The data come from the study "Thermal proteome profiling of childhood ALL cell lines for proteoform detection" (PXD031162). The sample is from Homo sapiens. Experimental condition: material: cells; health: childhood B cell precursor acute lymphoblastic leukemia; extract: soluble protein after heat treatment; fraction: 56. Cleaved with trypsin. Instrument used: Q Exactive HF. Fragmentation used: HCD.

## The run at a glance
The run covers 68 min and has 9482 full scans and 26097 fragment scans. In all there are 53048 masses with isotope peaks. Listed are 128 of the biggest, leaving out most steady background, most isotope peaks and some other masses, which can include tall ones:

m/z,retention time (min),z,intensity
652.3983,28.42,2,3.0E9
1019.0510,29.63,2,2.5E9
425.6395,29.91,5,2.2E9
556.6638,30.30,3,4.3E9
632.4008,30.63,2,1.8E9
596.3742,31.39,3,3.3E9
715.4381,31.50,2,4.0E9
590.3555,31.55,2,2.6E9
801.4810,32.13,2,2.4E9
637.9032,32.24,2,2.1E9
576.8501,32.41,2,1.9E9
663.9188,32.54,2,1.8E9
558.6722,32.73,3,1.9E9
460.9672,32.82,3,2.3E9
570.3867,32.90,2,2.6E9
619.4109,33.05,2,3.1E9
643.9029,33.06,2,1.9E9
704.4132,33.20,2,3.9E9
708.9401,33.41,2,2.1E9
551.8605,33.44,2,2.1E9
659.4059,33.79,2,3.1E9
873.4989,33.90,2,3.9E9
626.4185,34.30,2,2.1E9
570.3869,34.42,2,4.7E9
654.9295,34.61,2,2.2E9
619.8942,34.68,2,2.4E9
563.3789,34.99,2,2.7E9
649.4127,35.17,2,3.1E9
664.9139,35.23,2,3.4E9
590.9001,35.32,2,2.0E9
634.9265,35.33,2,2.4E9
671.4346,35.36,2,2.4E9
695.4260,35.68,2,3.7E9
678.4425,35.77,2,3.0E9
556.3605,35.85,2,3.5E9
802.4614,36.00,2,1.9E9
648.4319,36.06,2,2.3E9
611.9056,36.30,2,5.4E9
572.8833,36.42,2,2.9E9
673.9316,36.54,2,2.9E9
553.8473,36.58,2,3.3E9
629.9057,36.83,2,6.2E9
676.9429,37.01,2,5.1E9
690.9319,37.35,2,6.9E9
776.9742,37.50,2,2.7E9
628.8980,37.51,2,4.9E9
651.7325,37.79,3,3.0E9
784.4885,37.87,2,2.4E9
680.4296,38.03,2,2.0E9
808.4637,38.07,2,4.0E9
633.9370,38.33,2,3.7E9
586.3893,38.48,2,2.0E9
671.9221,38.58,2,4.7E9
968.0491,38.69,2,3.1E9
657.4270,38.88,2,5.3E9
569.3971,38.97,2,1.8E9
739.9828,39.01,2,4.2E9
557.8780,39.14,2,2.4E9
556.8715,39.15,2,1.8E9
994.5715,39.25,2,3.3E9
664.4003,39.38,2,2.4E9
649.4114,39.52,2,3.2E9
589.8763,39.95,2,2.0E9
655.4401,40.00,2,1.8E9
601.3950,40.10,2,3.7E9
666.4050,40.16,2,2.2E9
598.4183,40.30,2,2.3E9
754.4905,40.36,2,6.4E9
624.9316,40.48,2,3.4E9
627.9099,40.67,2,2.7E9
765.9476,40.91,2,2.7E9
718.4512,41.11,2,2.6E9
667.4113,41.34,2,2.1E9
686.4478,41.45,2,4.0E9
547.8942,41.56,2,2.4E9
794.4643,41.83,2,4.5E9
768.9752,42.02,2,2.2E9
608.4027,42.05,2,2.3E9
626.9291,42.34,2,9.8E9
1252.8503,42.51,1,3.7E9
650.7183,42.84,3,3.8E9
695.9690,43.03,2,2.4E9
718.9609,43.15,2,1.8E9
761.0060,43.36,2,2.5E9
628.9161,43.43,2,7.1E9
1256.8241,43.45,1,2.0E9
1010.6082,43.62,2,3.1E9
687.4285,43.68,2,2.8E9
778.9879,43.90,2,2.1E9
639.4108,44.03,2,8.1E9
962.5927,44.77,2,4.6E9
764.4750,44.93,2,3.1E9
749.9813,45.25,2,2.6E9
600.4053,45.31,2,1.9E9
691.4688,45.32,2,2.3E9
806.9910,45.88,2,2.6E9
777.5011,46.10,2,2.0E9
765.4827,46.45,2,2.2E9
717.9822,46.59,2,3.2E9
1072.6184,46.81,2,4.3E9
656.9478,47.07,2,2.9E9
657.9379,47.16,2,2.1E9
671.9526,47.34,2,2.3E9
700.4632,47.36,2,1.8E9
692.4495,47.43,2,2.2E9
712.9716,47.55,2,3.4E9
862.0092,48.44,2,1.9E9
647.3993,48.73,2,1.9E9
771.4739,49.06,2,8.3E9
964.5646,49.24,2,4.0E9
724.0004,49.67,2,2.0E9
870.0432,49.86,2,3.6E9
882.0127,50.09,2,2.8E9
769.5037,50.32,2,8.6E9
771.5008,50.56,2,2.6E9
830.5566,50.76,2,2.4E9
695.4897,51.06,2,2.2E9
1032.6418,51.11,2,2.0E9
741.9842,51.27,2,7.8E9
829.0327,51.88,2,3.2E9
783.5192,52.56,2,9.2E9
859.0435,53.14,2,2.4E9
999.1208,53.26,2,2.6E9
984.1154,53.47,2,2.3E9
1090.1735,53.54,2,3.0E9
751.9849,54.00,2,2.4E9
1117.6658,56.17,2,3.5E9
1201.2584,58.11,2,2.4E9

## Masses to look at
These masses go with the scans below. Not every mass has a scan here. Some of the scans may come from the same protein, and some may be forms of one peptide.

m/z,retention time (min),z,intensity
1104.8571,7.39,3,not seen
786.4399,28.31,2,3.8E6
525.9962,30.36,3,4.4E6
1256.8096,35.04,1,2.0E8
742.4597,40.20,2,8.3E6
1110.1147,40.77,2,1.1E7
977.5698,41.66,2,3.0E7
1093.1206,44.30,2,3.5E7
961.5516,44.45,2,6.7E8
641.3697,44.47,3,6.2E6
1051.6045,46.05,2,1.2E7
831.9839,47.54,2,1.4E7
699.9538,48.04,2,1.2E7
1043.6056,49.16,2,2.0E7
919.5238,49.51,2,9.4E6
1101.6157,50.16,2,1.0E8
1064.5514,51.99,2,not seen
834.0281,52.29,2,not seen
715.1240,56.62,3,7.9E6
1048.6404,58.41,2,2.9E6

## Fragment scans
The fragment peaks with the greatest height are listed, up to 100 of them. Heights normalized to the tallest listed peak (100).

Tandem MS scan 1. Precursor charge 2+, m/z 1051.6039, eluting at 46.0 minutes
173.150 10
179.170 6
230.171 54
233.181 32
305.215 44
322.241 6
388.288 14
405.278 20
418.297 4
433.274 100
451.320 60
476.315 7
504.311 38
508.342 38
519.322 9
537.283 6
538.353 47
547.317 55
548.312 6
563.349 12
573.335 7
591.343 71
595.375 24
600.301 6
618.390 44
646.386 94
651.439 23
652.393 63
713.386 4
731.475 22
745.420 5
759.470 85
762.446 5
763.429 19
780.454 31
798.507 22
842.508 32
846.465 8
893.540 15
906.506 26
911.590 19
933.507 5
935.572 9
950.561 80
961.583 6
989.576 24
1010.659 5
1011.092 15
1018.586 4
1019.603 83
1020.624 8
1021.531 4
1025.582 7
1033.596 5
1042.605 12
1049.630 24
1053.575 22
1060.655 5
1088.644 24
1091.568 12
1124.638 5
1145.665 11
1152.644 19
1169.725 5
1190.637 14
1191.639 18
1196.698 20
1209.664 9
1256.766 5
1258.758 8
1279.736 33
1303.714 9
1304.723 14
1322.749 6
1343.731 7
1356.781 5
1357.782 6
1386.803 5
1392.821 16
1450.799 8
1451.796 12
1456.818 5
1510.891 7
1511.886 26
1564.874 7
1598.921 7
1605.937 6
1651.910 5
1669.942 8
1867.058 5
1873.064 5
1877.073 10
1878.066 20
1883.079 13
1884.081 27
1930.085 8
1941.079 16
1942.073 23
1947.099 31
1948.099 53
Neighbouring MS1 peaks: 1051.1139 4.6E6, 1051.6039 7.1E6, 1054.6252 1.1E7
Candidate sequences:
* [TMTpro]-QNVIM[Oxidation]FVGLQGSGK[TMTpro] (0.99)
Protein: Signal recognition particle subunit SRP54 (SRP54, P61011)
Assigned peaks:
451.320 y1+ +K[TMTpro]
508.342 y2+ +G
595.375 y3+ +S
652.393 y4+ +G
780.454 y5+ +Q
893.540 y6+ +L
950.561 y7+ +G
1049.630 y8+ +V
1196.698 y9+ +F
1343.731 y10+ +M[Oxidation]
1456.818 y11+ +I
1669.942 y13+ +NV
433.274 b1+ +[TMTpro]-Q
547.317 b2+ +N
646.386 b3+ +V
759.470 b4+ +I
906.506 b5+ +M[Oxidation]
1053.575 b6+ +F
1152.644 b7+ +V
1209.664 b8+ +G
1322.749 b9+ +L
1450.799 b10+ +Q
762.446 y5-H2O+
763.429 y5-NH3+
1279.736 y10-CH4SO+
1392.821 y11-CH4SO+
1605.937 y13-CH4SO+
842.508 b5-CH4SO+
989.576 b6-CH4SO+
1088.644 b7-CH4SO+
1145.665 b8-CH4SO+
1258.758 b9-CH4SO+
1386.803 b10-CH4SO+
405.278 a1+
519.322 a2+
618.390 a3+
731.475 a4+
1025.582 a6+
1019.603 prec-CH4SO++
1042.605 prec-H2O++
305.215 tag ion
1451.796 b10+ M+1

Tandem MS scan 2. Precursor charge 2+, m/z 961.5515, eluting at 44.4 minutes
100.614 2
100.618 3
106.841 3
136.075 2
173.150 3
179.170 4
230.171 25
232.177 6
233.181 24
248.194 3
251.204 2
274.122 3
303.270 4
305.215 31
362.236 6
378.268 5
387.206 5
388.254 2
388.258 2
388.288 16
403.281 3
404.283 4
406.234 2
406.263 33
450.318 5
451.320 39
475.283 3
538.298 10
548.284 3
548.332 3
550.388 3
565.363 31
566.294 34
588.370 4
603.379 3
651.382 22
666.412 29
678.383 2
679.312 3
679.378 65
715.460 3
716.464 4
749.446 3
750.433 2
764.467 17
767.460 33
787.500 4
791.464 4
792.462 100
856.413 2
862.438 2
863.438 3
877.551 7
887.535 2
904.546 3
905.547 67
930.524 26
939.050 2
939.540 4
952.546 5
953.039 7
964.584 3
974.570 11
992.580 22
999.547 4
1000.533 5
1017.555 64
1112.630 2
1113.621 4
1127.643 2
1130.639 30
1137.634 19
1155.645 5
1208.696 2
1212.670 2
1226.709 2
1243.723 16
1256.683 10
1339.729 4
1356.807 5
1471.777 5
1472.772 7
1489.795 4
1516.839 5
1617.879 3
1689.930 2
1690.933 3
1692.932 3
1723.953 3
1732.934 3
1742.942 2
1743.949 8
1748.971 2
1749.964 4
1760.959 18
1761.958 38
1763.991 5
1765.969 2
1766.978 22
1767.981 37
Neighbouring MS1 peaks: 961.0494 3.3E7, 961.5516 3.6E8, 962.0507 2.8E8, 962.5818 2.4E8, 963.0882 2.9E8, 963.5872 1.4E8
Candidate sequences:
* [TMTpro]-TC[Carbamidomethyl]LLISYTTNK[TMTpro] (0.99)
Protein: Cell division control protein 42 homolog (CDC42, P60953)
Assigned peaks:
451.320 y1+ +K[TMTpro]
565.363 y2+ +N
666.412 y3+ +T
767.460 y4+ +T
930.524 y5+ +Y
1017.555 y6+ +S
1130.639 y7+ +I
1243.723 y8+ +L
1356.807 y9+ +L
1516.839 y10+ +C[Carbamidomethyl]
406.263 b1+ +[TMTpro]-T
566.294 b2+ +C[Carbamidomethyl]
679.378 b3+ +L
792.462 b4+ +L
905.547 b5+ +I
992.580 b6+ +S
1155.645 b7+ +Y
1256.683 b8+ +T
1471.777 b10+ +TN
548.332 y2-NH3+
749.446 y4-H2O+
750.433 y4-NH3+
999.547 y6-H2O+
1000.533 y6-NH3+
1112.630 y7-H2O+
1113.621 y7-NH3+
548.284 b2-H2O+
887.535 b5-H2O+
974.570 b6-H2O+
1137.634 b7-H2O+
1339.729 b9-H2O+
378.268 a1+
538.298 a2+
651.382 a3+
764.467 a4+
877.551 a5+
964.584 a6+
1127.643 a7+
952.546 prec-H2O++
953.039 prec-NH3++
274.122 int C[Carbamidomethyl]L
387.206 int C[Carbamidomethyl]LL
136.075 imm(Y)
305.215 tag ion
1472.772 b10+ M+1

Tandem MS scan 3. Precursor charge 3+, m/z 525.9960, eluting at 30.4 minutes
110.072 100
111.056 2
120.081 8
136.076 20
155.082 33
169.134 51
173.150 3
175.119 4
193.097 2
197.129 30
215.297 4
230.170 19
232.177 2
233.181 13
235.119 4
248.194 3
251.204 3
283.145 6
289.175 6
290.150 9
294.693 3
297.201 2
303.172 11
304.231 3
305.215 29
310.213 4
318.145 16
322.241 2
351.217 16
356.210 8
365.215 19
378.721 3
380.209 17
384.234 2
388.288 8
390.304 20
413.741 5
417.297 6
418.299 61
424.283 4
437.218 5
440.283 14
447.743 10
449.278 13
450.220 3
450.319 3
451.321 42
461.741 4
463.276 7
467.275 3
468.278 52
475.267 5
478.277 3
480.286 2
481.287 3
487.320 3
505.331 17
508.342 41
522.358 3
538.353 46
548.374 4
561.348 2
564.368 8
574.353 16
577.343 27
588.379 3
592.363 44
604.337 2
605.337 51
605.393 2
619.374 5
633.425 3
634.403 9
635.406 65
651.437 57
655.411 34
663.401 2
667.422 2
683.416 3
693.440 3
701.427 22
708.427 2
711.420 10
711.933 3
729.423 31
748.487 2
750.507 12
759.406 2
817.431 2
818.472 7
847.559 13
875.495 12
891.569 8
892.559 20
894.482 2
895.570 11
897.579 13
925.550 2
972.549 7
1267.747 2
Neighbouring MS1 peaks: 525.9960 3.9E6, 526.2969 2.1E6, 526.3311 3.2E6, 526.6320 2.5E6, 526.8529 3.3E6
Candidate sequences:
* [TMTpro]-LSSHPVLSK[TMTpro] (0.99)
Protein: Sorting nexin-5 (SNX5, Q9Y5X3)
Assigned peaks:
451.321 y1+ +K[TMTpro]
538.353 y2+ +S
651.437 y3+ +L
750.507 y4+ +V
847.559 y5+ +P
424.283 y5++
418.299 b1+ +[TMTpro]-L
505.331 b2+ +S
592.363 b3+ +S
729.423 b4+ +H
365.215 b4++
413.741 b5++ +P
925.550 b6+ +V
463.276 b6++
633.425 y3-H2O+
487.320 b2-H2O+
574.353 b3-H2O+
356.210 b4-H2O++
390.304 a1+
564.368 a3+
701.427 a4+
310.213 int PVL
110.072 imm(H)
305.215 tag ion
Likely interfering peptide: [TMTpro]-YHPGYFGK[TMTpro] (3+, m/z 526.30): y2+ 508.342, b2+ 605.337, y3+ 655.411, y4+ 818.472, y5+ 875.495, y6+ 972.549

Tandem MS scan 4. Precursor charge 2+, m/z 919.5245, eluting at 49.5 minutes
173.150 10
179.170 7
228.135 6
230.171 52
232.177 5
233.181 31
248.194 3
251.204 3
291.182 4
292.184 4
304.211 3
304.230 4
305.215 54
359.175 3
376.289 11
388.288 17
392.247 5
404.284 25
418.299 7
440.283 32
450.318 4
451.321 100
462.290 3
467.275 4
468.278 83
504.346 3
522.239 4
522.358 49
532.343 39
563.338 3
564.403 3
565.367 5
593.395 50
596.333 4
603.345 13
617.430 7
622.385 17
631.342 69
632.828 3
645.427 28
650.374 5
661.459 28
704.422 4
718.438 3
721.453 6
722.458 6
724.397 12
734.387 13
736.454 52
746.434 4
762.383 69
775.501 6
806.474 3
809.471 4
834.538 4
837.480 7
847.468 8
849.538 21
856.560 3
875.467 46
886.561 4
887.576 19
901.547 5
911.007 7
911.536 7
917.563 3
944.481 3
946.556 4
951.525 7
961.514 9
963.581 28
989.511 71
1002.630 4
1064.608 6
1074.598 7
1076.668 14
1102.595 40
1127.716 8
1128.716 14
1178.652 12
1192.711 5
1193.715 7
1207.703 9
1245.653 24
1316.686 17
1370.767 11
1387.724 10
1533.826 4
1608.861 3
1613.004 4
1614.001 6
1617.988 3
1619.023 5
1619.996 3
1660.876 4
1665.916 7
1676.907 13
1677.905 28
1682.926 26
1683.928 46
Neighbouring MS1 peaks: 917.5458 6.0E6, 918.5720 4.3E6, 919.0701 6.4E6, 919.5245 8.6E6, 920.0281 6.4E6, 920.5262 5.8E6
Candidate sequences:
* [TMTpro]-YYMLNIE[Methyl]AAK[TMTpro] (0.90)
Protein: Sorting nexin-5 (SNX5, Q9Y5X3)
Assigned peaks:
451.321 y1+ +K[TMTpro]
522.358 y2+ +A
593.395 y3+ +A
736.454 y4+ +E[Methyl]
849.538 y5+ +I
963.581 y6+ +N
1076.668 y7+ +L
1207.703 y8+ +M
1370.767 y9+ +Y
468.278 b1+ +[TMTpro]-Y
631.342 b2+ +Y
762.383 b3+ +M
875.467 b4+ +L
989.511 b5+ +N
1102.595 b6+ +I
1245.653 b7+ +E[Methyl]
1316.686 b8+ +A
1387.724 b9+ +A
504.346 y2-H2O+
718.438 y4-H2O+
946.556 y6-NH3+
440.283 a1+
603.345 a2+
734.387 a3+
847.468 a4+
961.514 a5+
1074.598 a6+
911.007 prec-NH3++
228.135 int LN
359.175 int MLN
522.239 int YMLN
305.215 tag ion

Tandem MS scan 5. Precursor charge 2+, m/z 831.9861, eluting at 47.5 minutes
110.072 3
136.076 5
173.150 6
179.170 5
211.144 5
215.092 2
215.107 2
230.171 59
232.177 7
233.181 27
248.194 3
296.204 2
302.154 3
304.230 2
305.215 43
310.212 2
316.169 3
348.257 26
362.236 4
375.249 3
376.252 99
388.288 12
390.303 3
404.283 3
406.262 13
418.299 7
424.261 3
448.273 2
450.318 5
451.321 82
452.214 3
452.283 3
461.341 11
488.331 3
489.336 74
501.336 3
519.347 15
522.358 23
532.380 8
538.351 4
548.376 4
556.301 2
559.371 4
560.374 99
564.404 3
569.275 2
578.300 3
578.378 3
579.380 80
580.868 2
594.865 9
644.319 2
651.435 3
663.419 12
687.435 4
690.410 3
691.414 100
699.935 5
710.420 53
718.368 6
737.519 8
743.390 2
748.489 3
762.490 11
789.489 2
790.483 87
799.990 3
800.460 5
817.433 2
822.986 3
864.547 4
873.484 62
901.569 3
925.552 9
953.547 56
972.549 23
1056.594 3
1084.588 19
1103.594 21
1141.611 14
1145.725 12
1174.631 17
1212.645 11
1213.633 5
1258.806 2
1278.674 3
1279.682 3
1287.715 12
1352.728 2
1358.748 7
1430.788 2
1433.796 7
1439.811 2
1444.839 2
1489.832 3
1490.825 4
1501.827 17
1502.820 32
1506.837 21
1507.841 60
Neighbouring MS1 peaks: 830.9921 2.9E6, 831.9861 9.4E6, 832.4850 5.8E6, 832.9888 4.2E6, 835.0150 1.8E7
Candidate sequences:
* [TMTpro]-ALAMVYMGAK[TMTpro] (0.99)
Protein: Serpin B6 (SERPINB6, P35237)
Assigned peaks:
451.321 y1+ +K[TMTpro]
522.358 y2+ +A
579.380 y3+ +G
710.420 y4+ +M
873.484 y5+ +Y
972.549 y6+ +V
1103.594 y7+ +M
1174.631 y8+ +A
1287.715 y9+ +L
376.252 b1+ +[TMTpro]-A
489.336 b2+ +L
560.374 b3+ +A
691.414 b4+ +M
790.483 b5+ +V
953.547 b6+ +Y
1084.588 b7+ +M
1141.611 b8+ +G
1212.645 b9+ +A
348.257 a1+
461.341 a2+
532.380 a3+
663.419 a4+
762.490 a5+
925.552 a6+
1056.594 a7+
302.154 int AMV
316.169 int LAM
136.076 imm(Y)
305.215 tag ion

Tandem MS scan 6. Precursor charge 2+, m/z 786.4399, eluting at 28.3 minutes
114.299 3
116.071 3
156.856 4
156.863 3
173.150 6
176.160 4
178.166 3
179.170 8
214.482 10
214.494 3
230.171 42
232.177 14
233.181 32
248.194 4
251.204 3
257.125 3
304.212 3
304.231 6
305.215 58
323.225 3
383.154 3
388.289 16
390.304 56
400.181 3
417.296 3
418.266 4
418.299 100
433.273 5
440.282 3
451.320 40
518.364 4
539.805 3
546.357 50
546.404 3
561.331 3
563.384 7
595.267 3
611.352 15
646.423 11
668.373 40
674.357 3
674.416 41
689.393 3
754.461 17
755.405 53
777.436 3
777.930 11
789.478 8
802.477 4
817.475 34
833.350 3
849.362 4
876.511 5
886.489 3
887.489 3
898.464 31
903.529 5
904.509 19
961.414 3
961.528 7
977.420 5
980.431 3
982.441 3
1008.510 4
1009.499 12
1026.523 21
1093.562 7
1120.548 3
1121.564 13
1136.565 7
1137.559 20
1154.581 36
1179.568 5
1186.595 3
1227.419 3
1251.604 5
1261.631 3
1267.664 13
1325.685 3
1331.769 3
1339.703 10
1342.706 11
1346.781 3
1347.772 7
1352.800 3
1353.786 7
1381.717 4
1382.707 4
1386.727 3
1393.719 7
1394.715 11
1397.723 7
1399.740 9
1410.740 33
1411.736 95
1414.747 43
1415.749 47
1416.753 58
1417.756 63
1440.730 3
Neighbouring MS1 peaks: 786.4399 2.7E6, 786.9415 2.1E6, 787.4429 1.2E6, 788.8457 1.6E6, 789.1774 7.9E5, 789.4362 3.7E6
Candidate sequences:
* [TMTpro]-IQQE[Methyl]SGC[Carbamidomethyl]K[TMTpro] (0.90)
Protein: Far upstream element-binding protein 1 (FUBP1, Q96AE4)
Assigned peaks:
451.320 y1+ +K[TMTpro]
611.352 y2+ +C[Carbamidomethyl]
668.373 y3+ +G
755.405 y4+ +S
898.464 y5+ +E[Methyl]
1026.523 y6+ +Q
1154.581 y7+ +Q
418.299 b1+ +[TMTpro]-I
546.357 b2+ +Q
674.416 b3+ +Q
817.475 b4+ +E[Methyl]
904.509 b5+ +S
961.528 b6+ +G
1121.564 b7+ +C[Carbamidomethyl]
1008.510 y6-H2O+
1009.499 y6-NH3+
1136.565 y7-H2O+
1137.559 y7-NH3+
886.489 b5-H2O+
887.489 b5-NH3+
390.304 a1+
518.364 a2+
646.423 a3+
789.478 a4+
876.511 a5+
1093.562 a7+
777.436 prec-H2O++
777.930 prec-NH3++
257.125 int QQ
400.181 int QQE[Methyl]
305.215 tag ion

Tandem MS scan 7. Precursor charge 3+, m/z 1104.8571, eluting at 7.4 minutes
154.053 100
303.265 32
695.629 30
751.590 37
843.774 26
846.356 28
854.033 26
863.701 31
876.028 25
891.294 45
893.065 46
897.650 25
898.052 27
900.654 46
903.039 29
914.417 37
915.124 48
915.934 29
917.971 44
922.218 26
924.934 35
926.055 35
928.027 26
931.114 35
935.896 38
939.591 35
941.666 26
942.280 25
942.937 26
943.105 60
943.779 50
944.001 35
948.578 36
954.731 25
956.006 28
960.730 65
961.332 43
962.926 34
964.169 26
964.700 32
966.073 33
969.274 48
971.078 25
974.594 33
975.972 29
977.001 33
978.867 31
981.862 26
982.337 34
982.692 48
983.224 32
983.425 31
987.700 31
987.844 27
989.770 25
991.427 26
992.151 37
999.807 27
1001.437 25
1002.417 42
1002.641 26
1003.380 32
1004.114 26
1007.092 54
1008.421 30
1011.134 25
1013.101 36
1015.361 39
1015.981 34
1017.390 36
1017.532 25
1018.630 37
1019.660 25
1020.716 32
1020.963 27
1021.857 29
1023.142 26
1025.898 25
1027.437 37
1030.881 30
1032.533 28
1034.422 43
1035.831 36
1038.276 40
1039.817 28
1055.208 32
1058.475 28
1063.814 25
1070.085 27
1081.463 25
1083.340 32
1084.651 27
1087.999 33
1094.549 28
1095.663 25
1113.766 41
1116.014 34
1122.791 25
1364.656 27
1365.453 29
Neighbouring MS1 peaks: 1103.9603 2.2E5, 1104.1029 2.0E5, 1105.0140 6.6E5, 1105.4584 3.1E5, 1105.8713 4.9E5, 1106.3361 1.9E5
Candidate sequences: unidentified

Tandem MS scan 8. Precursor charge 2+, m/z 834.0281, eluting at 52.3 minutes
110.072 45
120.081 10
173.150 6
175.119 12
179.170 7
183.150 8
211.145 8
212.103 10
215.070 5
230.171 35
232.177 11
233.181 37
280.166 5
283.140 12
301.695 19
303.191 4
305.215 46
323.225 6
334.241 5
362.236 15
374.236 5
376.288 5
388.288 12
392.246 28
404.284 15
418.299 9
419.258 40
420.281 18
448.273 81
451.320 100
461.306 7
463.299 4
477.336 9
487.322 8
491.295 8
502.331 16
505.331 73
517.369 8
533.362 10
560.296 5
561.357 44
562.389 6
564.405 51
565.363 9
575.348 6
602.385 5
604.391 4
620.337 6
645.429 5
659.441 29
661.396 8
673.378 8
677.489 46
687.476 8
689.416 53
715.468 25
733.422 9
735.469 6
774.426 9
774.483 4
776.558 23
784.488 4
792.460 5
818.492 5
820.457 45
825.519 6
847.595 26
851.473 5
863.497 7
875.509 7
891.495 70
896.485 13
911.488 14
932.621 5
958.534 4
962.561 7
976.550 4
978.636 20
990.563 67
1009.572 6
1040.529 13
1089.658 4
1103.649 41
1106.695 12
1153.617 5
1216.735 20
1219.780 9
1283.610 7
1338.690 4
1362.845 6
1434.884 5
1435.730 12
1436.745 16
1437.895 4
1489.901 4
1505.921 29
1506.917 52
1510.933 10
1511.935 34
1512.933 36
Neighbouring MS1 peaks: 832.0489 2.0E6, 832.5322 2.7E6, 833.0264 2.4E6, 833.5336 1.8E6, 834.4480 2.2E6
Candidate sequences:
* [TMTpro]-E[Methyl]IQMAVLLK[TMTpro] (0.90)
Protein: Proteasome assembly chaperone 2 (PSMG2, Q969U7)
Assigned peaks:
451.320 y1+ +K[TMTpro]
564.405 y2+ +L
677.489 y3+ +L
776.558 y4+ +V
847.595 y5+ +A
978.636 y6+ +M
1106.695 y7+ +Q
1219.780 y8+ +I
448.273 b1+ +[TMTpro]-E[Methyl]
561.357 b2+ +I
689.416 b3+ +Q
820.457 b4+ +M
891.495 b5+ +A
990.563 b6+ +V
1103.649 b7+ +L
1216.735 b8+ +L
420.281 a1+
533.362 a2+
792.460 a4+
863.497 a5+
825.519 prec-NH3++
305.215 tag ion

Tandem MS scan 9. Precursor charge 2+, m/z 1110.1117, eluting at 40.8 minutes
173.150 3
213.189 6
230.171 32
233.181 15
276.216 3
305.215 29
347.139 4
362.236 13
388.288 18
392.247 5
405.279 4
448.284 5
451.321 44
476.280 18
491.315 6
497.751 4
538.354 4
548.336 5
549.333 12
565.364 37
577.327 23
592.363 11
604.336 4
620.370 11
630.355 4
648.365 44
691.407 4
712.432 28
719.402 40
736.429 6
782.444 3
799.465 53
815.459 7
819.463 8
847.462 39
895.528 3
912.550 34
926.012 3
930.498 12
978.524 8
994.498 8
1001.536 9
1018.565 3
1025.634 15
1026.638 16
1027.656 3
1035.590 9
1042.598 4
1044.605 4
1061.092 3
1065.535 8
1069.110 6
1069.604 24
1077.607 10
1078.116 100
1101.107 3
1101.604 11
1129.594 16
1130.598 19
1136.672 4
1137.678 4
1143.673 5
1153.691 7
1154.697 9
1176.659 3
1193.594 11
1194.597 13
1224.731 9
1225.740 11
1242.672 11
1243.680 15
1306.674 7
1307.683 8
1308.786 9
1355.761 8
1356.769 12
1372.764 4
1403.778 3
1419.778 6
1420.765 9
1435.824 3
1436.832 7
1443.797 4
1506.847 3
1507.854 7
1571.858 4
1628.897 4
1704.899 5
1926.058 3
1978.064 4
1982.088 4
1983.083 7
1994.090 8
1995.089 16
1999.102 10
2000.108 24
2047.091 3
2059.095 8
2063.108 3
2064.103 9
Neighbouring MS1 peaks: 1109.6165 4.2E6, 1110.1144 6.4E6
Candidate sequences:
* [TMTpro]-GNTAAQM[Oxidation]AQILSFNK[TMTpro] picked at isotope +1 (0.90)
Protein: Serpin B6 (SERPINB6, P35237)
Assigned peaks:
451.321 y1+ +K[TMTpro]
565.364 y2+ +N
712.432 y3+ +F
799.465 y4+ +S
912.550 y5+ +L
1025.634 y6+ +I
1153.691 y7+ +Q
1224.731 y8+ +A
362.236 b1+ +[TMTpro]-G
476.280 b2+ +N
577.327 b3+ +T
648.365 b4+ +A
719.402 b5+ +A
847.462 b6+ +Q
994.498 b7+ +M[Oxidation]
1065.535 b8+ +A
1193.594 b9+ +Q
1306.674 b10+ +I
548.336 y2-NH3+
782.444 y4-NH3+
895.528 y5-NH3+
1136.672 y7-NH3+
1435.824 y10-CH4SO+
630.355 b4-H2O+
930.498 b7-CH4SO+
1001.536 b8-CH4SO+
1129.594 b9-CH4SO+
1242.672 b10-CH4SO+
1355.761 b11-CH4SO+
448.284 a2+
549.333 a3+
620.370 a4+
691.407 a5+
819.463 a6+
1077.607 prec-CH4SO++
1101.107 prec-NH3++
347.139 int AQM[Oxidation]
305.215 tag ion
1026.638 y6+ M+1
1078.116 prec-CH4SO++ M+1
1101.604 prec-NH3++ M+1
1130.598 b9-CH4SO+ M+1
1137.678 y7-NH3+ M+1
1154.697 y7+ M+1
1194.597 b9+ M+1
1225.740 y8+ M+1
1243.680 b10-CH4SO+ M+1
1307.683 b10+ M+1
1356.769 b11-CH4SO+ M+1
1436.832 y10-CH4SO+ M+1

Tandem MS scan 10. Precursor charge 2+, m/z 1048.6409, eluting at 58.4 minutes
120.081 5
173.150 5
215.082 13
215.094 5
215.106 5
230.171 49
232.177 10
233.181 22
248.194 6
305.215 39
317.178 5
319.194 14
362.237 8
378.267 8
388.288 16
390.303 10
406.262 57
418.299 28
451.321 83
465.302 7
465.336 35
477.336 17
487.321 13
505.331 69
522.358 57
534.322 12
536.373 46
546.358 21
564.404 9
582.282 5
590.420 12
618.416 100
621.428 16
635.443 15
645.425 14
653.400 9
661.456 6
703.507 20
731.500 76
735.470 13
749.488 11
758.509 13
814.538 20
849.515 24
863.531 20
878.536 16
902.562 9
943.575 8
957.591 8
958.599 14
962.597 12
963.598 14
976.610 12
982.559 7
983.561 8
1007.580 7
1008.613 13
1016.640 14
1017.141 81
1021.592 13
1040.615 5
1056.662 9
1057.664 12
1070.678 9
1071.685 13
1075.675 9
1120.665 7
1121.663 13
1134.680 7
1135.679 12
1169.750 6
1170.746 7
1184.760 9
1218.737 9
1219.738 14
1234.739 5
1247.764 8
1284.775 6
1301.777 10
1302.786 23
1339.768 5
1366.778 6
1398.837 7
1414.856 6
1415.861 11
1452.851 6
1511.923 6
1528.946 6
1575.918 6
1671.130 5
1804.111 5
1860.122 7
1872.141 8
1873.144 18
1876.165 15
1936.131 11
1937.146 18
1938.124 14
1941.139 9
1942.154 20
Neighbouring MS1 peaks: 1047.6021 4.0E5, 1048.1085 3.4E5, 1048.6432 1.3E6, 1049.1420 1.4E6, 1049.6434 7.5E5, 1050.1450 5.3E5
Candidate sequences:
* [TMTpro]-TVLIM[Oxidation]E[Methyl]LINNVAK[TMTpro] (0.90)
Protein: ATP synthase F(1) complex subunit beta, mitochondrial (ATP5F1B, P06576)
Assigned peaks:
451.321 y1+ +K[TMTpro]
522.358 y2+ +A
621.428 y3+ +V
735.470 y4+ +N
849.515 y5+ +N
962.597 y6+ +I
1075.675 y7+ +L
1218.737 y8+ +E[Methyl]
406.262 b1+ +[TMTpro]-T
505.331 b2+ +V
618.416 b3+ +L
731.500 b4+ +I
878.536 b5+ +M[Oxidation]
1021.592 b6+ +E[Methyl]
1134.680 b7+ +L
1247.764 b8+ +I
1301.777 y9-CH4SO+
1414.856 y10-CH4SO+
487.321 b2-H2O+
814.538 b5-CH4SO+
957.591 b6-CH4SO+
1070.678 b7-CH4SO+
378.267 a1+
477.336 a2+
590.420 a3+
703.507 a4+
1016.640 prec-CH4SO++
305.215 tag ion
963.598 y6+ M+1

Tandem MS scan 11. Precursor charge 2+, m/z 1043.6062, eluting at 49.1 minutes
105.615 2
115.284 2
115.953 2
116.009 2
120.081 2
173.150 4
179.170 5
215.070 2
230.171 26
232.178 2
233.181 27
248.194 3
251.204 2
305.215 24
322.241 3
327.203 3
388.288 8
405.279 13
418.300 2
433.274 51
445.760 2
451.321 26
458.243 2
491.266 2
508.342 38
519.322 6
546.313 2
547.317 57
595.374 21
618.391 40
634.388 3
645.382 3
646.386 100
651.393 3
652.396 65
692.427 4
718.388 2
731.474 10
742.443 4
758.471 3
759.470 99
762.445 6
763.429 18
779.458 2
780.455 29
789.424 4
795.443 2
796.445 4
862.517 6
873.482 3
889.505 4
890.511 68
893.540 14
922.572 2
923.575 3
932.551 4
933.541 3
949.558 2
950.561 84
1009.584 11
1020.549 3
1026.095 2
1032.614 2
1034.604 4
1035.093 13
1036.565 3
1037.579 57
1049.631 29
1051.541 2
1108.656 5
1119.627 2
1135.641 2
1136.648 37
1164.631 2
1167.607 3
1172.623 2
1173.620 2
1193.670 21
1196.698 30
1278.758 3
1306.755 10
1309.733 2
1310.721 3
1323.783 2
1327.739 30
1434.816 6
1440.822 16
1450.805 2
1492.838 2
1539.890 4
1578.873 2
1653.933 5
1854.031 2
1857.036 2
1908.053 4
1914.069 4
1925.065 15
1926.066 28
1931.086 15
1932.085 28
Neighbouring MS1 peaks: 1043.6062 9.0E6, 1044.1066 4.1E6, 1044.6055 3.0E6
Compared with scan 1, this peptide measures about 16.00 Da lighter. Shared peaks include that scan's y2+, y3+, y4+, y5+, y6+, y7+, y8+ and y9+. Shifted by that mass: scan 1's b5+ to 890.511, b6+ to 1037.579, b7+ to 1136.648, b8+ to 1193.670, b9+ to 1306.755.
Candidate sequences:
* [TMTpro]-QNVIMFVGLQGSGK[TMTpro] (0.99)
Protein: Signal recognition particle subunit SRP54 (SRP54, P61011)
Assigned peaks:
451.321 y1+ +K[TMTpro]
508.342 y2+ +G
595.374 y3+ +S
652.396 y4+ +G
780.455 y5+ +Q
893.540 y6+ +L
950.561 y7+ +G
1049.631 y8+ +V
1196.698 y9+ +F
1327.739 y10+ +M
1440.822 y11+ +I
1539.890 y12+ +V
1653.933 y13+ +N
433.274 b1+ +[TMTpro]-Q
547.317 b2+ +N
646.386 b3+ +V
759.470 b4+ +I
890.511 b5+ +M
1037.579 b6+ +F
1136.648 b7+ +V
1193.670 b8+ +G
1306.755 b9+ +L
1434.816 b10+ +Q
1578.873 b12+ +GS
634.388 y4-H2O+
762.445 y5-H2O+
763.429 y5-NH3+
932.551 y7-H2O+
933.541 y7-NH3+
1309.733 y10-H2O+
1310.721 y10-NH3+
742.443 b4-NH3+
873.482 b5-NH3+
1020.549 b6-NH3+
1119.627 b7-NH3+
405.279 a1+
519.322 a2+
618.391 a3+
731.474 a4+
862.517 a5+
1009.584 a6+
1108.656 a7+
1278.758 a9+
1034.604 prec-H2O++
1035.093 prec-NH3++
327.203 int NVI
458.243 int NVIM
491.266 int VIMF
120.081 imm(F)
305.215 tag ion

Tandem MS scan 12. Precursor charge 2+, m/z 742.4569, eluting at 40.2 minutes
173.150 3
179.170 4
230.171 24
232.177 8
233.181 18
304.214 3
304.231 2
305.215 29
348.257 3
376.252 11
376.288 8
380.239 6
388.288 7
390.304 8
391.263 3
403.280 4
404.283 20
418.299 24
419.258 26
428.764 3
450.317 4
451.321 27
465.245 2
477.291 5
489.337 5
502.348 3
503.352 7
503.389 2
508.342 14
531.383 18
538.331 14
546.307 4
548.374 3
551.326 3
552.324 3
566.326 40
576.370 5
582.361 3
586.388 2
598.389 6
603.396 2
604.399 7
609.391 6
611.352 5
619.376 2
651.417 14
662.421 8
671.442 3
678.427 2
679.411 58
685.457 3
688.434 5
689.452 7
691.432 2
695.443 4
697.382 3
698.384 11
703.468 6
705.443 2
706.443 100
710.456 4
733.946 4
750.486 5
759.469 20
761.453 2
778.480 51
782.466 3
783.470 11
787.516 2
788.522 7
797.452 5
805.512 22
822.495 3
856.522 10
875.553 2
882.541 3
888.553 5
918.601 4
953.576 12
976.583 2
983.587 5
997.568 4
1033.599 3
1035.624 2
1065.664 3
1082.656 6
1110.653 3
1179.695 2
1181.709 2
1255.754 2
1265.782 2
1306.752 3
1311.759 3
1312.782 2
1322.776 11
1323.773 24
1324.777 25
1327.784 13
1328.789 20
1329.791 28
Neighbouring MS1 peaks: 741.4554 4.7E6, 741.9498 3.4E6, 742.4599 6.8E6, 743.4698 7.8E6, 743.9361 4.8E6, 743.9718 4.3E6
Candidate sequences:
* [TMTpro]-NFIVPTGK[TMTpro] (0.90)
Protein: Far upstream element-binding protein 1 (FUBP1, Q96AE4)
Assigned peaks:
451.321 y1+ +K[TMTpro]
508.342 y2+ +G
609.391 y3+ +T
706.443 y4+ +P
805.512 y5+ +V
918.601 y6+ +I
1065.664 y7+ +F
419.258 b1+ +[TMTpro]-N
566.326 b2+ +F
679.411 b3+ +I
778.480 b4+ +V
976.583 b6+ +PT
1033.599 b7+ +G
688.434 y4-H2O+
761.453 b4-NH3+
391.263 a1+
538.331 a2+
651.417 a3+
750.486 a4+
733.946 prec-NH3++
305.215 tag ion

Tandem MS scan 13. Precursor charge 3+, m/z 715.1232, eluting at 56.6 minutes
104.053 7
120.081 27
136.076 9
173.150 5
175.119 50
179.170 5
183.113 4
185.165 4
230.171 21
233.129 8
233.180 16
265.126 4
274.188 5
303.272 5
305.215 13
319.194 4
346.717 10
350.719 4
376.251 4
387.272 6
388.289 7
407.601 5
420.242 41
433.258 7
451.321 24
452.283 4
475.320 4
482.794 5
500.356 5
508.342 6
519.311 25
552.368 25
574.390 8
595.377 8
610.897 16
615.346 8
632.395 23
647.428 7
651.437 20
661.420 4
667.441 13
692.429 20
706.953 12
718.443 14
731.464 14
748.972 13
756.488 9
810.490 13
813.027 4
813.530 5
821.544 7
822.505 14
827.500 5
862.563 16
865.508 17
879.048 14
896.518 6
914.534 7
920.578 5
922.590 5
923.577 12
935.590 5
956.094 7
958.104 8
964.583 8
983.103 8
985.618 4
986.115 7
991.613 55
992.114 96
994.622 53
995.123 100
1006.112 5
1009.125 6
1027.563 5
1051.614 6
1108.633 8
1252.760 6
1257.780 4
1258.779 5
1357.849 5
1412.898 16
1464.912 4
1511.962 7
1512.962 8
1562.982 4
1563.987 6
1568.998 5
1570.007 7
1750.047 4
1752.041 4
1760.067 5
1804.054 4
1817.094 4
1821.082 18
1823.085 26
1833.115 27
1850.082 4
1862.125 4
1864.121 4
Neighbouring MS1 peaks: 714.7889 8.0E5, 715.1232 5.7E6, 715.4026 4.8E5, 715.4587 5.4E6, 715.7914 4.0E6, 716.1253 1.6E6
Candidate sequences:
* [TMTpro]-DVIVGK[TMTpro]IYFLLVR (0.99)
Protein: Vacuolar protein sorting-associated protein 26A (VPS26A, O75436) (or a close relative)
Assigned peaks:
175.119 y1+ +R
274.188 y2+ +V
387.272 y3+ +L
500.356 y4+ +L
647.428 y5+ +F
810.490 y6+ +Y
923.577 y7+ +I
1412.898 y9+ +GK[TMTpro]
706.953 y9++
1511.962 y10+ +V
756.488 y10++
813.027 y11++ +I
862.563 y12++ +V
420.242 b1+ +[TMTpro]-D
519.311 b2+ +V
632.395 b3+ +I
731.464 b4+ +V
610.897 b6++ +GK[TMTpro]
667.441 b7++ +I
748.972 b8++ +Y
822.505 b9++ +F
879.048 b10++ +L
935.590 b11++ +L
120.081 imm(F)
136.076 imm(Y)
305.215 tag ion
813.530 y11++ M+1
1512.962 y10+ M+1

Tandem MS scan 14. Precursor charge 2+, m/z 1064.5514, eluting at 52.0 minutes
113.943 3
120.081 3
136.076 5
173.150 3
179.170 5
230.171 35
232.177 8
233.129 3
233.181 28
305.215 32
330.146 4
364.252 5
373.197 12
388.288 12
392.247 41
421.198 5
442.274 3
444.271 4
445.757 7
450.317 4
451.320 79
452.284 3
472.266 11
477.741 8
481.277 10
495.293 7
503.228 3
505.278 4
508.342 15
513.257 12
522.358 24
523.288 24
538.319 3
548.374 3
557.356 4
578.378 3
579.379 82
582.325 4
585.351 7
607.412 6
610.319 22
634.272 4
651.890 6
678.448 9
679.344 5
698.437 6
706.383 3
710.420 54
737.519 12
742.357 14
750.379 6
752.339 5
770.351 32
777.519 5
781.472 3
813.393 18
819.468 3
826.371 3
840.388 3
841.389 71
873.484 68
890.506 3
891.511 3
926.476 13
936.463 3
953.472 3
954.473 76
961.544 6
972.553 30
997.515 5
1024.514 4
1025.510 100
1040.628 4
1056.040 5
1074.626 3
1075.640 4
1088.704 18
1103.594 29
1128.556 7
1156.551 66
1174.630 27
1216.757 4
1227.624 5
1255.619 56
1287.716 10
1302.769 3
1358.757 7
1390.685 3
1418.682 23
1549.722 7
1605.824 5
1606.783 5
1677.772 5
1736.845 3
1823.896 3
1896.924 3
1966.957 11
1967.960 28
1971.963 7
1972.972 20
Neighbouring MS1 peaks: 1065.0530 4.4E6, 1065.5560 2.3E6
Compared with scan 5, this peptide measures about 465.13 Da heavier. The peaks in common include scan 5's y2+, y3+, y4+, y5+, y6+, y7+, y8+ and y9+. Moved by the same mass: that scan's b1+ to 841.389 (b5+ here), b2+ to 954.473 (b6+ here), b3+ to 1025.510 (b7+ here), b4+ to 1156.551 (b8+ here), b5+ to 1255.619 (b9+ here).
Candidate sequences:
* [TMTpro]-SMSC[Carbamidomethyl]ALAMVYMGAK[TMTpro] (0.99)
Protein: Serpin B6 (SERPINB6, P35237)
Assigned peaks:
451.320 y1+ +K[TMTpro]
522.358 y2+ +A
579.379 y3+ +G
710.420 y4+ +M
873.484 y5+ +Y
972.553 y6+ +V
1103.594 y7+ +M
1174.630 y8+ +A
1287.716 y9+ +L
1358.757 y10+ +A
1605.824 y12+ +SC[Carbamidomethyl]
1736.845 y13+ +M
392.247 b1+ +[TMTpro]-S
523.288 b2+ +M
610.319 b3+ +S
770.351 b4+ +C[Carbamidomethyl]
841.389 b5+ +A
954.473 b6+ +L
1025.510 b7+ +A
1156.551 b8+ +M
1255.619 b9+ +V
1418.682 b10+ +Y
1549.722 b11+ +M
1677.772 b13+ +GA
505.278 b2-H2O+
752.339 b4-H2O+
936.463 b6-H2O+
364.252 a1+
495.293 a2+
582.325 a3+
742.357 a4+
813.393 a5+
926.476 a6+
997.515 a7+
1128.556 a8+
1227.624 a9+
1390.685 a10+
1056.040 prec-NH3++
136.076 imm(Y)
305.215 tag ion

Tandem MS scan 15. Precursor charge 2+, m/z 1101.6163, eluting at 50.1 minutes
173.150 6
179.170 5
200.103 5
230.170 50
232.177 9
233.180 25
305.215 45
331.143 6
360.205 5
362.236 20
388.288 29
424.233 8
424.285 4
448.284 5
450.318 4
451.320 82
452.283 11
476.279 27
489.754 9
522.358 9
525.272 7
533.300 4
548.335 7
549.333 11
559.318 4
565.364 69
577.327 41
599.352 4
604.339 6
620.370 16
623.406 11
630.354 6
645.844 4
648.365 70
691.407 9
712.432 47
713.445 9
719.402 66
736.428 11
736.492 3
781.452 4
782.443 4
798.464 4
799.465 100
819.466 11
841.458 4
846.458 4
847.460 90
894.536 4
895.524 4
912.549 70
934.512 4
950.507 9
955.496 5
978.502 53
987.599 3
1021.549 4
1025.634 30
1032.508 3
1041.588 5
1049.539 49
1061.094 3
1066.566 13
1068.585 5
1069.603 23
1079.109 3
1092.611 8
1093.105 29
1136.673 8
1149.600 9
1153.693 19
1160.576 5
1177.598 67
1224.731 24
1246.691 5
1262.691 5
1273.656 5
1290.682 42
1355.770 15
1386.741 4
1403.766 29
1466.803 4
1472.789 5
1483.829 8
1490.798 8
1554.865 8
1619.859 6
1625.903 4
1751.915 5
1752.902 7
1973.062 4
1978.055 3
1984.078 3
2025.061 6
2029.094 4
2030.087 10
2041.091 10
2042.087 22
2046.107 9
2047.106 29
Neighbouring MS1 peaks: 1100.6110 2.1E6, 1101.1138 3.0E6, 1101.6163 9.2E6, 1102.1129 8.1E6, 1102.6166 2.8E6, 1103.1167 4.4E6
Candidate sequences:
* [TMTpro]-GNTAAQMAQILSFNK[TMTpro] (0.99)
Protein: Serpin B6 (SERPINB6, P35237)
Assigned peaks:
451.320 y1+ +K[TMTpro]
565.364 y2+ +N
712.432 y3+ +F
799.465 y4+ +S
912.549 y5+ +L
1025.634 y6+ +I
1153.693 y7+ +Q
1224.731 y8+ +A
1355.770 y9+ +M
1483.829 y10+ +Q
1554.865 y11+ +A
1625.903 y12+ +A
362.236 b1+ +[TMTpro]-G
476.279 b2+ +N
577.327 b3+ +T
648.365 b4+ +A
719.402 b5+ +A
847.460 b6+ +Q
978.502 b7+ +M
1049.539 b8+ +A
1177.598 b9+ +Q
1290.682 b10+ +I
1403.766 b11+ +L
1490.798 b12+ +S
1751.915 b14+ +FN
548.335 y2-NH3+
781.452 y4-H2O+
782.443 y4-NH3+
894.536 y5-H2O+
895.524 y5-NH3+
1136.673 y7-NH3+
1466.803 y10-NH3+
559.318 b3-H2O+
630.354 b4-H2O+
1032.508 b8-NH3+
1160.576 b9-NH3+
1273.656 b10-NH3+
1386.741 b11-NH3+
1472.789 b12-H2O+
1619.859 b13-H2O+
448.284 a2+
549.333 a3+
620.370 a4+
691.407 a5+
819.466 a6+
950.507 a7+
1021.549 a8+
1149.600 a9+
1262.691 a10+
1092.611 prec-H2O++
1093.105 prec-NH3++
200.103 int AQ
331.143 int AQM
305.215 tag ion

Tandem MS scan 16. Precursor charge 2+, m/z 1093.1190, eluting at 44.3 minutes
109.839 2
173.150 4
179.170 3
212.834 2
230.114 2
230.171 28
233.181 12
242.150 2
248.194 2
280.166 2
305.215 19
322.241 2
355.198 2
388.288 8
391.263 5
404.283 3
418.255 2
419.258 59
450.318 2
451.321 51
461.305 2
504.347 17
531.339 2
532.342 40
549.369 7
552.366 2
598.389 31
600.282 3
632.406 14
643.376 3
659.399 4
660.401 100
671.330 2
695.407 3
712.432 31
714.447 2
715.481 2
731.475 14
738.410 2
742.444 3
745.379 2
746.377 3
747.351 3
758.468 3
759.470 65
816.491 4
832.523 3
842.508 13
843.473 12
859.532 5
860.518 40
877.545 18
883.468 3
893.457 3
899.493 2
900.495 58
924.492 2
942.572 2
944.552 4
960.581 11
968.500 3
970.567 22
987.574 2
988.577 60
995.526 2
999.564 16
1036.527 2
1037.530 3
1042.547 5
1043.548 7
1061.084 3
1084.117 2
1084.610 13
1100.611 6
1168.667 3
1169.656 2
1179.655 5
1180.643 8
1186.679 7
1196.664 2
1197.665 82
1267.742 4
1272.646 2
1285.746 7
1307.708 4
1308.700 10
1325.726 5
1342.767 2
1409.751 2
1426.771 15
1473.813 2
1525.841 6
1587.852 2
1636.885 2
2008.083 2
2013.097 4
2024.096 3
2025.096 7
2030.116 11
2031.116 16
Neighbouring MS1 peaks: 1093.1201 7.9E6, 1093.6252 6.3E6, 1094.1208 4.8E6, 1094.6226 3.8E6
Candidate sequences:
* [TMTpro]-NLQVTQPTVGMNFK[TMTpro] (0.99)
Protein: Small ribosomal subunit protein eS17 (RPS17, P08708)
Assigned peaks:
451.321 y1+ +K[TMTpro]
598.389 y2+ +F
712.432 y3+ +N
843.473 y4+ +M
900.495 y5+ +G
999.564 y6+ +V
1100.611 y7+ +T
1197.665 y8+ +P
1325.726 y9+ +Q
1426.771 y10+ +T
1525.841 y11+ +V
419.258 b1+ +[TMTpro]-N
532.342 b2+ +L
660.401 b3+ +Q
759.470 b4+ +V
860.518 b5+ +T
988.577 b6+ +Q
1186.679 b8+ +PT
1285.746 b9+ +V
1342.767 b10+ +G
1473.813 b11+ +M
1587.852 b12+ +N
695.407 y3-NH3+
883.468 y5-NH3+
1179.655 y8-H2O+
1180.643 y8-NH3+
1307.708 y9-H2O+
1308.700 y9-NH3+
1409.751 y10-NH3+
1636.885 y12-NH3+
643.376 b3-NH3+
742.444 b4-NH3+
842.508 b5-H2O+
970.567 b6-H2O+
1168.667 b8-H2O+
1169.656 b8-NH3+
1267.742 b9-H2O+
391.263 a1+
504.347 a2+
632.406 a3+
731.475 a4+
832.523 a5+
960.581 a6+
1084.117 prec-H2O++
1084.610 prec-NH3++
230.114 int TQ
242.150 int LQ
355.198 int PTVG
600.282 int PTVGMN
305.215 tag ion

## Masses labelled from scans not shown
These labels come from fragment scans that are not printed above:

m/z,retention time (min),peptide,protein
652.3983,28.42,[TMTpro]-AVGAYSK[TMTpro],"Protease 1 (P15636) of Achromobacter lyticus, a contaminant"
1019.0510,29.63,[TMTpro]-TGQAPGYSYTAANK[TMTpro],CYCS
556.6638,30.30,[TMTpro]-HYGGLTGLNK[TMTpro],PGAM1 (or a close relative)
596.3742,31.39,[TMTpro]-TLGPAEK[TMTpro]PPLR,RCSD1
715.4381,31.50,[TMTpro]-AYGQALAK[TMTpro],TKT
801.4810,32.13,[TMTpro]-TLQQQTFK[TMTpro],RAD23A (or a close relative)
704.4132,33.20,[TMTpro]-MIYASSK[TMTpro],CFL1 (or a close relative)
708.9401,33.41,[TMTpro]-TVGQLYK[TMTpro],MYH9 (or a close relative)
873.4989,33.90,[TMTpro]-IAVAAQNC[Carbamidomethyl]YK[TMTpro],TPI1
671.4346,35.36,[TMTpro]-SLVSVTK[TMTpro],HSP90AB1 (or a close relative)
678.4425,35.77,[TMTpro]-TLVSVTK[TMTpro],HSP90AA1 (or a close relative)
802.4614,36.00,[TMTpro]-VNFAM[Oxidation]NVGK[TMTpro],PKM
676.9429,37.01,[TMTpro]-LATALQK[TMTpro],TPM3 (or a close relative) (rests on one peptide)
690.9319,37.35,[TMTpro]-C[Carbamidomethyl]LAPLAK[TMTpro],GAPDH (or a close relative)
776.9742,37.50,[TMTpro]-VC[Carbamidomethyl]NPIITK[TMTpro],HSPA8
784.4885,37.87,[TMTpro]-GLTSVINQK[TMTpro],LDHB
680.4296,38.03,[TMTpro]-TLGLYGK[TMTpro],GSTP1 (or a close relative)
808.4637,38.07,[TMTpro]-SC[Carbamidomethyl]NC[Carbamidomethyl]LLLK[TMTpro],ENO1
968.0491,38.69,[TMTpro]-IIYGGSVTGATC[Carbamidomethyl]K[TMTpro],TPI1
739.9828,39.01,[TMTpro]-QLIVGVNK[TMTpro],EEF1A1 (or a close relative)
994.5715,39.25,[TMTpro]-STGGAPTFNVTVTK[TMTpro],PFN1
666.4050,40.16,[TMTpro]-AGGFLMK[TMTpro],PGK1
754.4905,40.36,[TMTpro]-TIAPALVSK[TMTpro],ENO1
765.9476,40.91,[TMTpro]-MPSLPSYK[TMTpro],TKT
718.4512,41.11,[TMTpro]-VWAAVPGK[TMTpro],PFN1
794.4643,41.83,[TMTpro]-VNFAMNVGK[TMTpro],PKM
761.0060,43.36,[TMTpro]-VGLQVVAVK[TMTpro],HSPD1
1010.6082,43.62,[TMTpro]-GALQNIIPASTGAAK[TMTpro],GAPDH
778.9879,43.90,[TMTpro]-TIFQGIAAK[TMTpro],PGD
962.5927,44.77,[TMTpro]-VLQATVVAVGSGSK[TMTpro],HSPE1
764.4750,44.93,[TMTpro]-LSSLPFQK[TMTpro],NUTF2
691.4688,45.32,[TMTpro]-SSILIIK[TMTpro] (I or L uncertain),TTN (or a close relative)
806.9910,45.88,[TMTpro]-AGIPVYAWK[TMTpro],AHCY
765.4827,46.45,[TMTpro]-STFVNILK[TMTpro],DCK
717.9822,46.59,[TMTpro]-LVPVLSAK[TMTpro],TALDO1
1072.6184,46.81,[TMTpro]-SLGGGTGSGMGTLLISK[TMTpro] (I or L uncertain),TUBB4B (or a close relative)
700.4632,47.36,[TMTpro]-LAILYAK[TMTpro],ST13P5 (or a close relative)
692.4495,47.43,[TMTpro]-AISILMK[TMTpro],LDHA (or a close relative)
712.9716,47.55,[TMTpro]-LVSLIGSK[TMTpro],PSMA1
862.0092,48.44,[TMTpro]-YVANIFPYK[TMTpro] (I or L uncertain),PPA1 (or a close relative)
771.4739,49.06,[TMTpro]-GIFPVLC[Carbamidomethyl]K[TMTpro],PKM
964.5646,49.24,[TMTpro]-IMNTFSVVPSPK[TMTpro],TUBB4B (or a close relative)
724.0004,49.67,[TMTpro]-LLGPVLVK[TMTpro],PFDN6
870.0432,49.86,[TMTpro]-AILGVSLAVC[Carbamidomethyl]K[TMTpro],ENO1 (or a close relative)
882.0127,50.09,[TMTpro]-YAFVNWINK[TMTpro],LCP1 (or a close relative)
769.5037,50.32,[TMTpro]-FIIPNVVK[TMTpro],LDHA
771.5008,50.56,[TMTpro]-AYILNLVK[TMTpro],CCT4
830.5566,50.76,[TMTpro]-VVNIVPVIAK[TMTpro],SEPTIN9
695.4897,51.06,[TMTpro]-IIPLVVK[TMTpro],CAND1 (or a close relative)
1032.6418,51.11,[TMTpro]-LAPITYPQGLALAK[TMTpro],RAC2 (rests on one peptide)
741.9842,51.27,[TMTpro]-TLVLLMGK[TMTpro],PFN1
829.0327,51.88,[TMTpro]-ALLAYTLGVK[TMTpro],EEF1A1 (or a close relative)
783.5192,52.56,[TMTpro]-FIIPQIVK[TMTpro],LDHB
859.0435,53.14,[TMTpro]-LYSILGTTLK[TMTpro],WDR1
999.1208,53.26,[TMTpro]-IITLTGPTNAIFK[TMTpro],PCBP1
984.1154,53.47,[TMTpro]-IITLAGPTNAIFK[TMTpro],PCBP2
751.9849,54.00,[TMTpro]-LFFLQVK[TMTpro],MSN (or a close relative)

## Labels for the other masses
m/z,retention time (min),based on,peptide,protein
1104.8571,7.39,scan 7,unknown,-
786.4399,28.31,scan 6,[TMTpro]-IQQE[Methyl]SGC[Carbamidomethyl]K[TMTpro],FUBP1
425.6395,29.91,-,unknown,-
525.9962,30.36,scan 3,[TMTpro]-LSSHPVLSK[TMTpro],SNX5
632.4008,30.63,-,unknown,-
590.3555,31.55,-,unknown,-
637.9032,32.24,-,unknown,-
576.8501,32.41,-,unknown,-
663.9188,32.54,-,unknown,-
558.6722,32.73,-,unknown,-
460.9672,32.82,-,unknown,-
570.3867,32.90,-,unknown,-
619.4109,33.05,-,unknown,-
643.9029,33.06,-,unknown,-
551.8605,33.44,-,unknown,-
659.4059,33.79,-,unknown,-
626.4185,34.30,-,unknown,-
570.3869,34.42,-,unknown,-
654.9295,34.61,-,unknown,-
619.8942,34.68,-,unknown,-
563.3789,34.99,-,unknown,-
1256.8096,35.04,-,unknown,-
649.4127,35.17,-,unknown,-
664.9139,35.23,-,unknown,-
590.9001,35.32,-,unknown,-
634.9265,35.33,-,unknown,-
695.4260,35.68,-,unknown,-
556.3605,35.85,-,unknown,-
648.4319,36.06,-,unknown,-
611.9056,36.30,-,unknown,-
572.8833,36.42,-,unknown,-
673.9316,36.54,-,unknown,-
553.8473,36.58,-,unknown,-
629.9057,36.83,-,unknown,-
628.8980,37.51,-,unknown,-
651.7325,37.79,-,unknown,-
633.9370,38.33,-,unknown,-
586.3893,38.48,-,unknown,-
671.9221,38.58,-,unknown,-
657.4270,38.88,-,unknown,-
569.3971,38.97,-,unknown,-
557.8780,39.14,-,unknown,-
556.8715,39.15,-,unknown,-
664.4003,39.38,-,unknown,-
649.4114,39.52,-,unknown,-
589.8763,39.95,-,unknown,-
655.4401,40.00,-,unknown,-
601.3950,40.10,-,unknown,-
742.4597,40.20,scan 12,[TMTpro]-NFIVPTGK[TMTpro],FUBP1
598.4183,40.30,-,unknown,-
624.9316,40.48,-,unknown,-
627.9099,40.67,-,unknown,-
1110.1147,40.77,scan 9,[TMTpro]-GNTAAQM[Oxidation]AQILSFNK[TMTpro] picked at isotope +1,SERPINB6
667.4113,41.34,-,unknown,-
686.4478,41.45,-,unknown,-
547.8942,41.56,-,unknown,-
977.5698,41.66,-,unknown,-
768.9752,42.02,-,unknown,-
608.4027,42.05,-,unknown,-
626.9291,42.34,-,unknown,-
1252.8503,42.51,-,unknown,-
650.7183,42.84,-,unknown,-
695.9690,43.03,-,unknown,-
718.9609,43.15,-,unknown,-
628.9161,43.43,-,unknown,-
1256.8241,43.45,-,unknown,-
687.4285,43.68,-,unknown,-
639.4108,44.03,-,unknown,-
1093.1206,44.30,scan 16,[TMTpro]-NLQVTQPTVGMNFK[TMTpro],RPS17
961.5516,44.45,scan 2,[TMTpro]-TC[Carbamidomethyl]LLISYTTNK[TMTpro],CDC42
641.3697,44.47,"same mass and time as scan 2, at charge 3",[TMTpro]-TC[Carbamidomethyl]LLISYTTNK[TMTpro],CDC42
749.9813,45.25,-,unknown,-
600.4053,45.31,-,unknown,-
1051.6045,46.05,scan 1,[TMTpro]-QNVIM[Oxidation]FVGLQGSGK[TMTpro],SRP54
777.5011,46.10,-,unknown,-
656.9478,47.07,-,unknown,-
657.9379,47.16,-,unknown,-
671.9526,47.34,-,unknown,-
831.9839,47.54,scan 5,[TMTpro]-ALAMVYMGAK[TMTpro],SERPINB6
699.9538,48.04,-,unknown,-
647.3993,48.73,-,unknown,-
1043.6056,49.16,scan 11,[TMTpro]-QNVIMFVGLQGSGK[TMTpro],SRP54
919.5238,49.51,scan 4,[TMTpro]-YYMLNIE[Methyl]AAK[TMTpro],SNX5
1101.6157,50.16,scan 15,[TMTpro]-GNTAAQMAQILSFNK[TMTpro],SERPINB6
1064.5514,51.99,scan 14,[TMTpro]-SMSC[Carbamidomethyl]ALAMVYMGAK[TMTpro],SERPINB6
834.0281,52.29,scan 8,[TMTpro]-E[Methyl]IQMAVLLK[TMTpro],PSMG2
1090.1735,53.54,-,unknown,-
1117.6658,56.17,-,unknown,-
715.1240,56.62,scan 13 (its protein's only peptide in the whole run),[TMTpro]-DVIVGK[TMTpro]IYFLLVR,VPS26A (or a close relative) (rests on one peptide)
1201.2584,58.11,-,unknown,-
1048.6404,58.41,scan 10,[TMTpro]-TVLIM[Oxidation]E[Methyl]LINNVAK[TMTpro],ATP5F1B

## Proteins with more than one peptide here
- Scans 3 and 4: 2 peptides of Sorting nexin-5 (SNX5, Q9Y5X3). These scans cover residues 150-158 and 297-306 of its 404 residues.
- Scans 5, 9, 14 and 15: 3 peptides of Serpin B6 (SERPINB6, P35237). These scans cover residues 33-61 of its 376 residues.
- Scans 6 and 12: 2 peptides of Far upstream element-binding protein 1 (FUBP1, Q96AE4). These scans cover residues 126-133 and 380-387 of its 644 residues.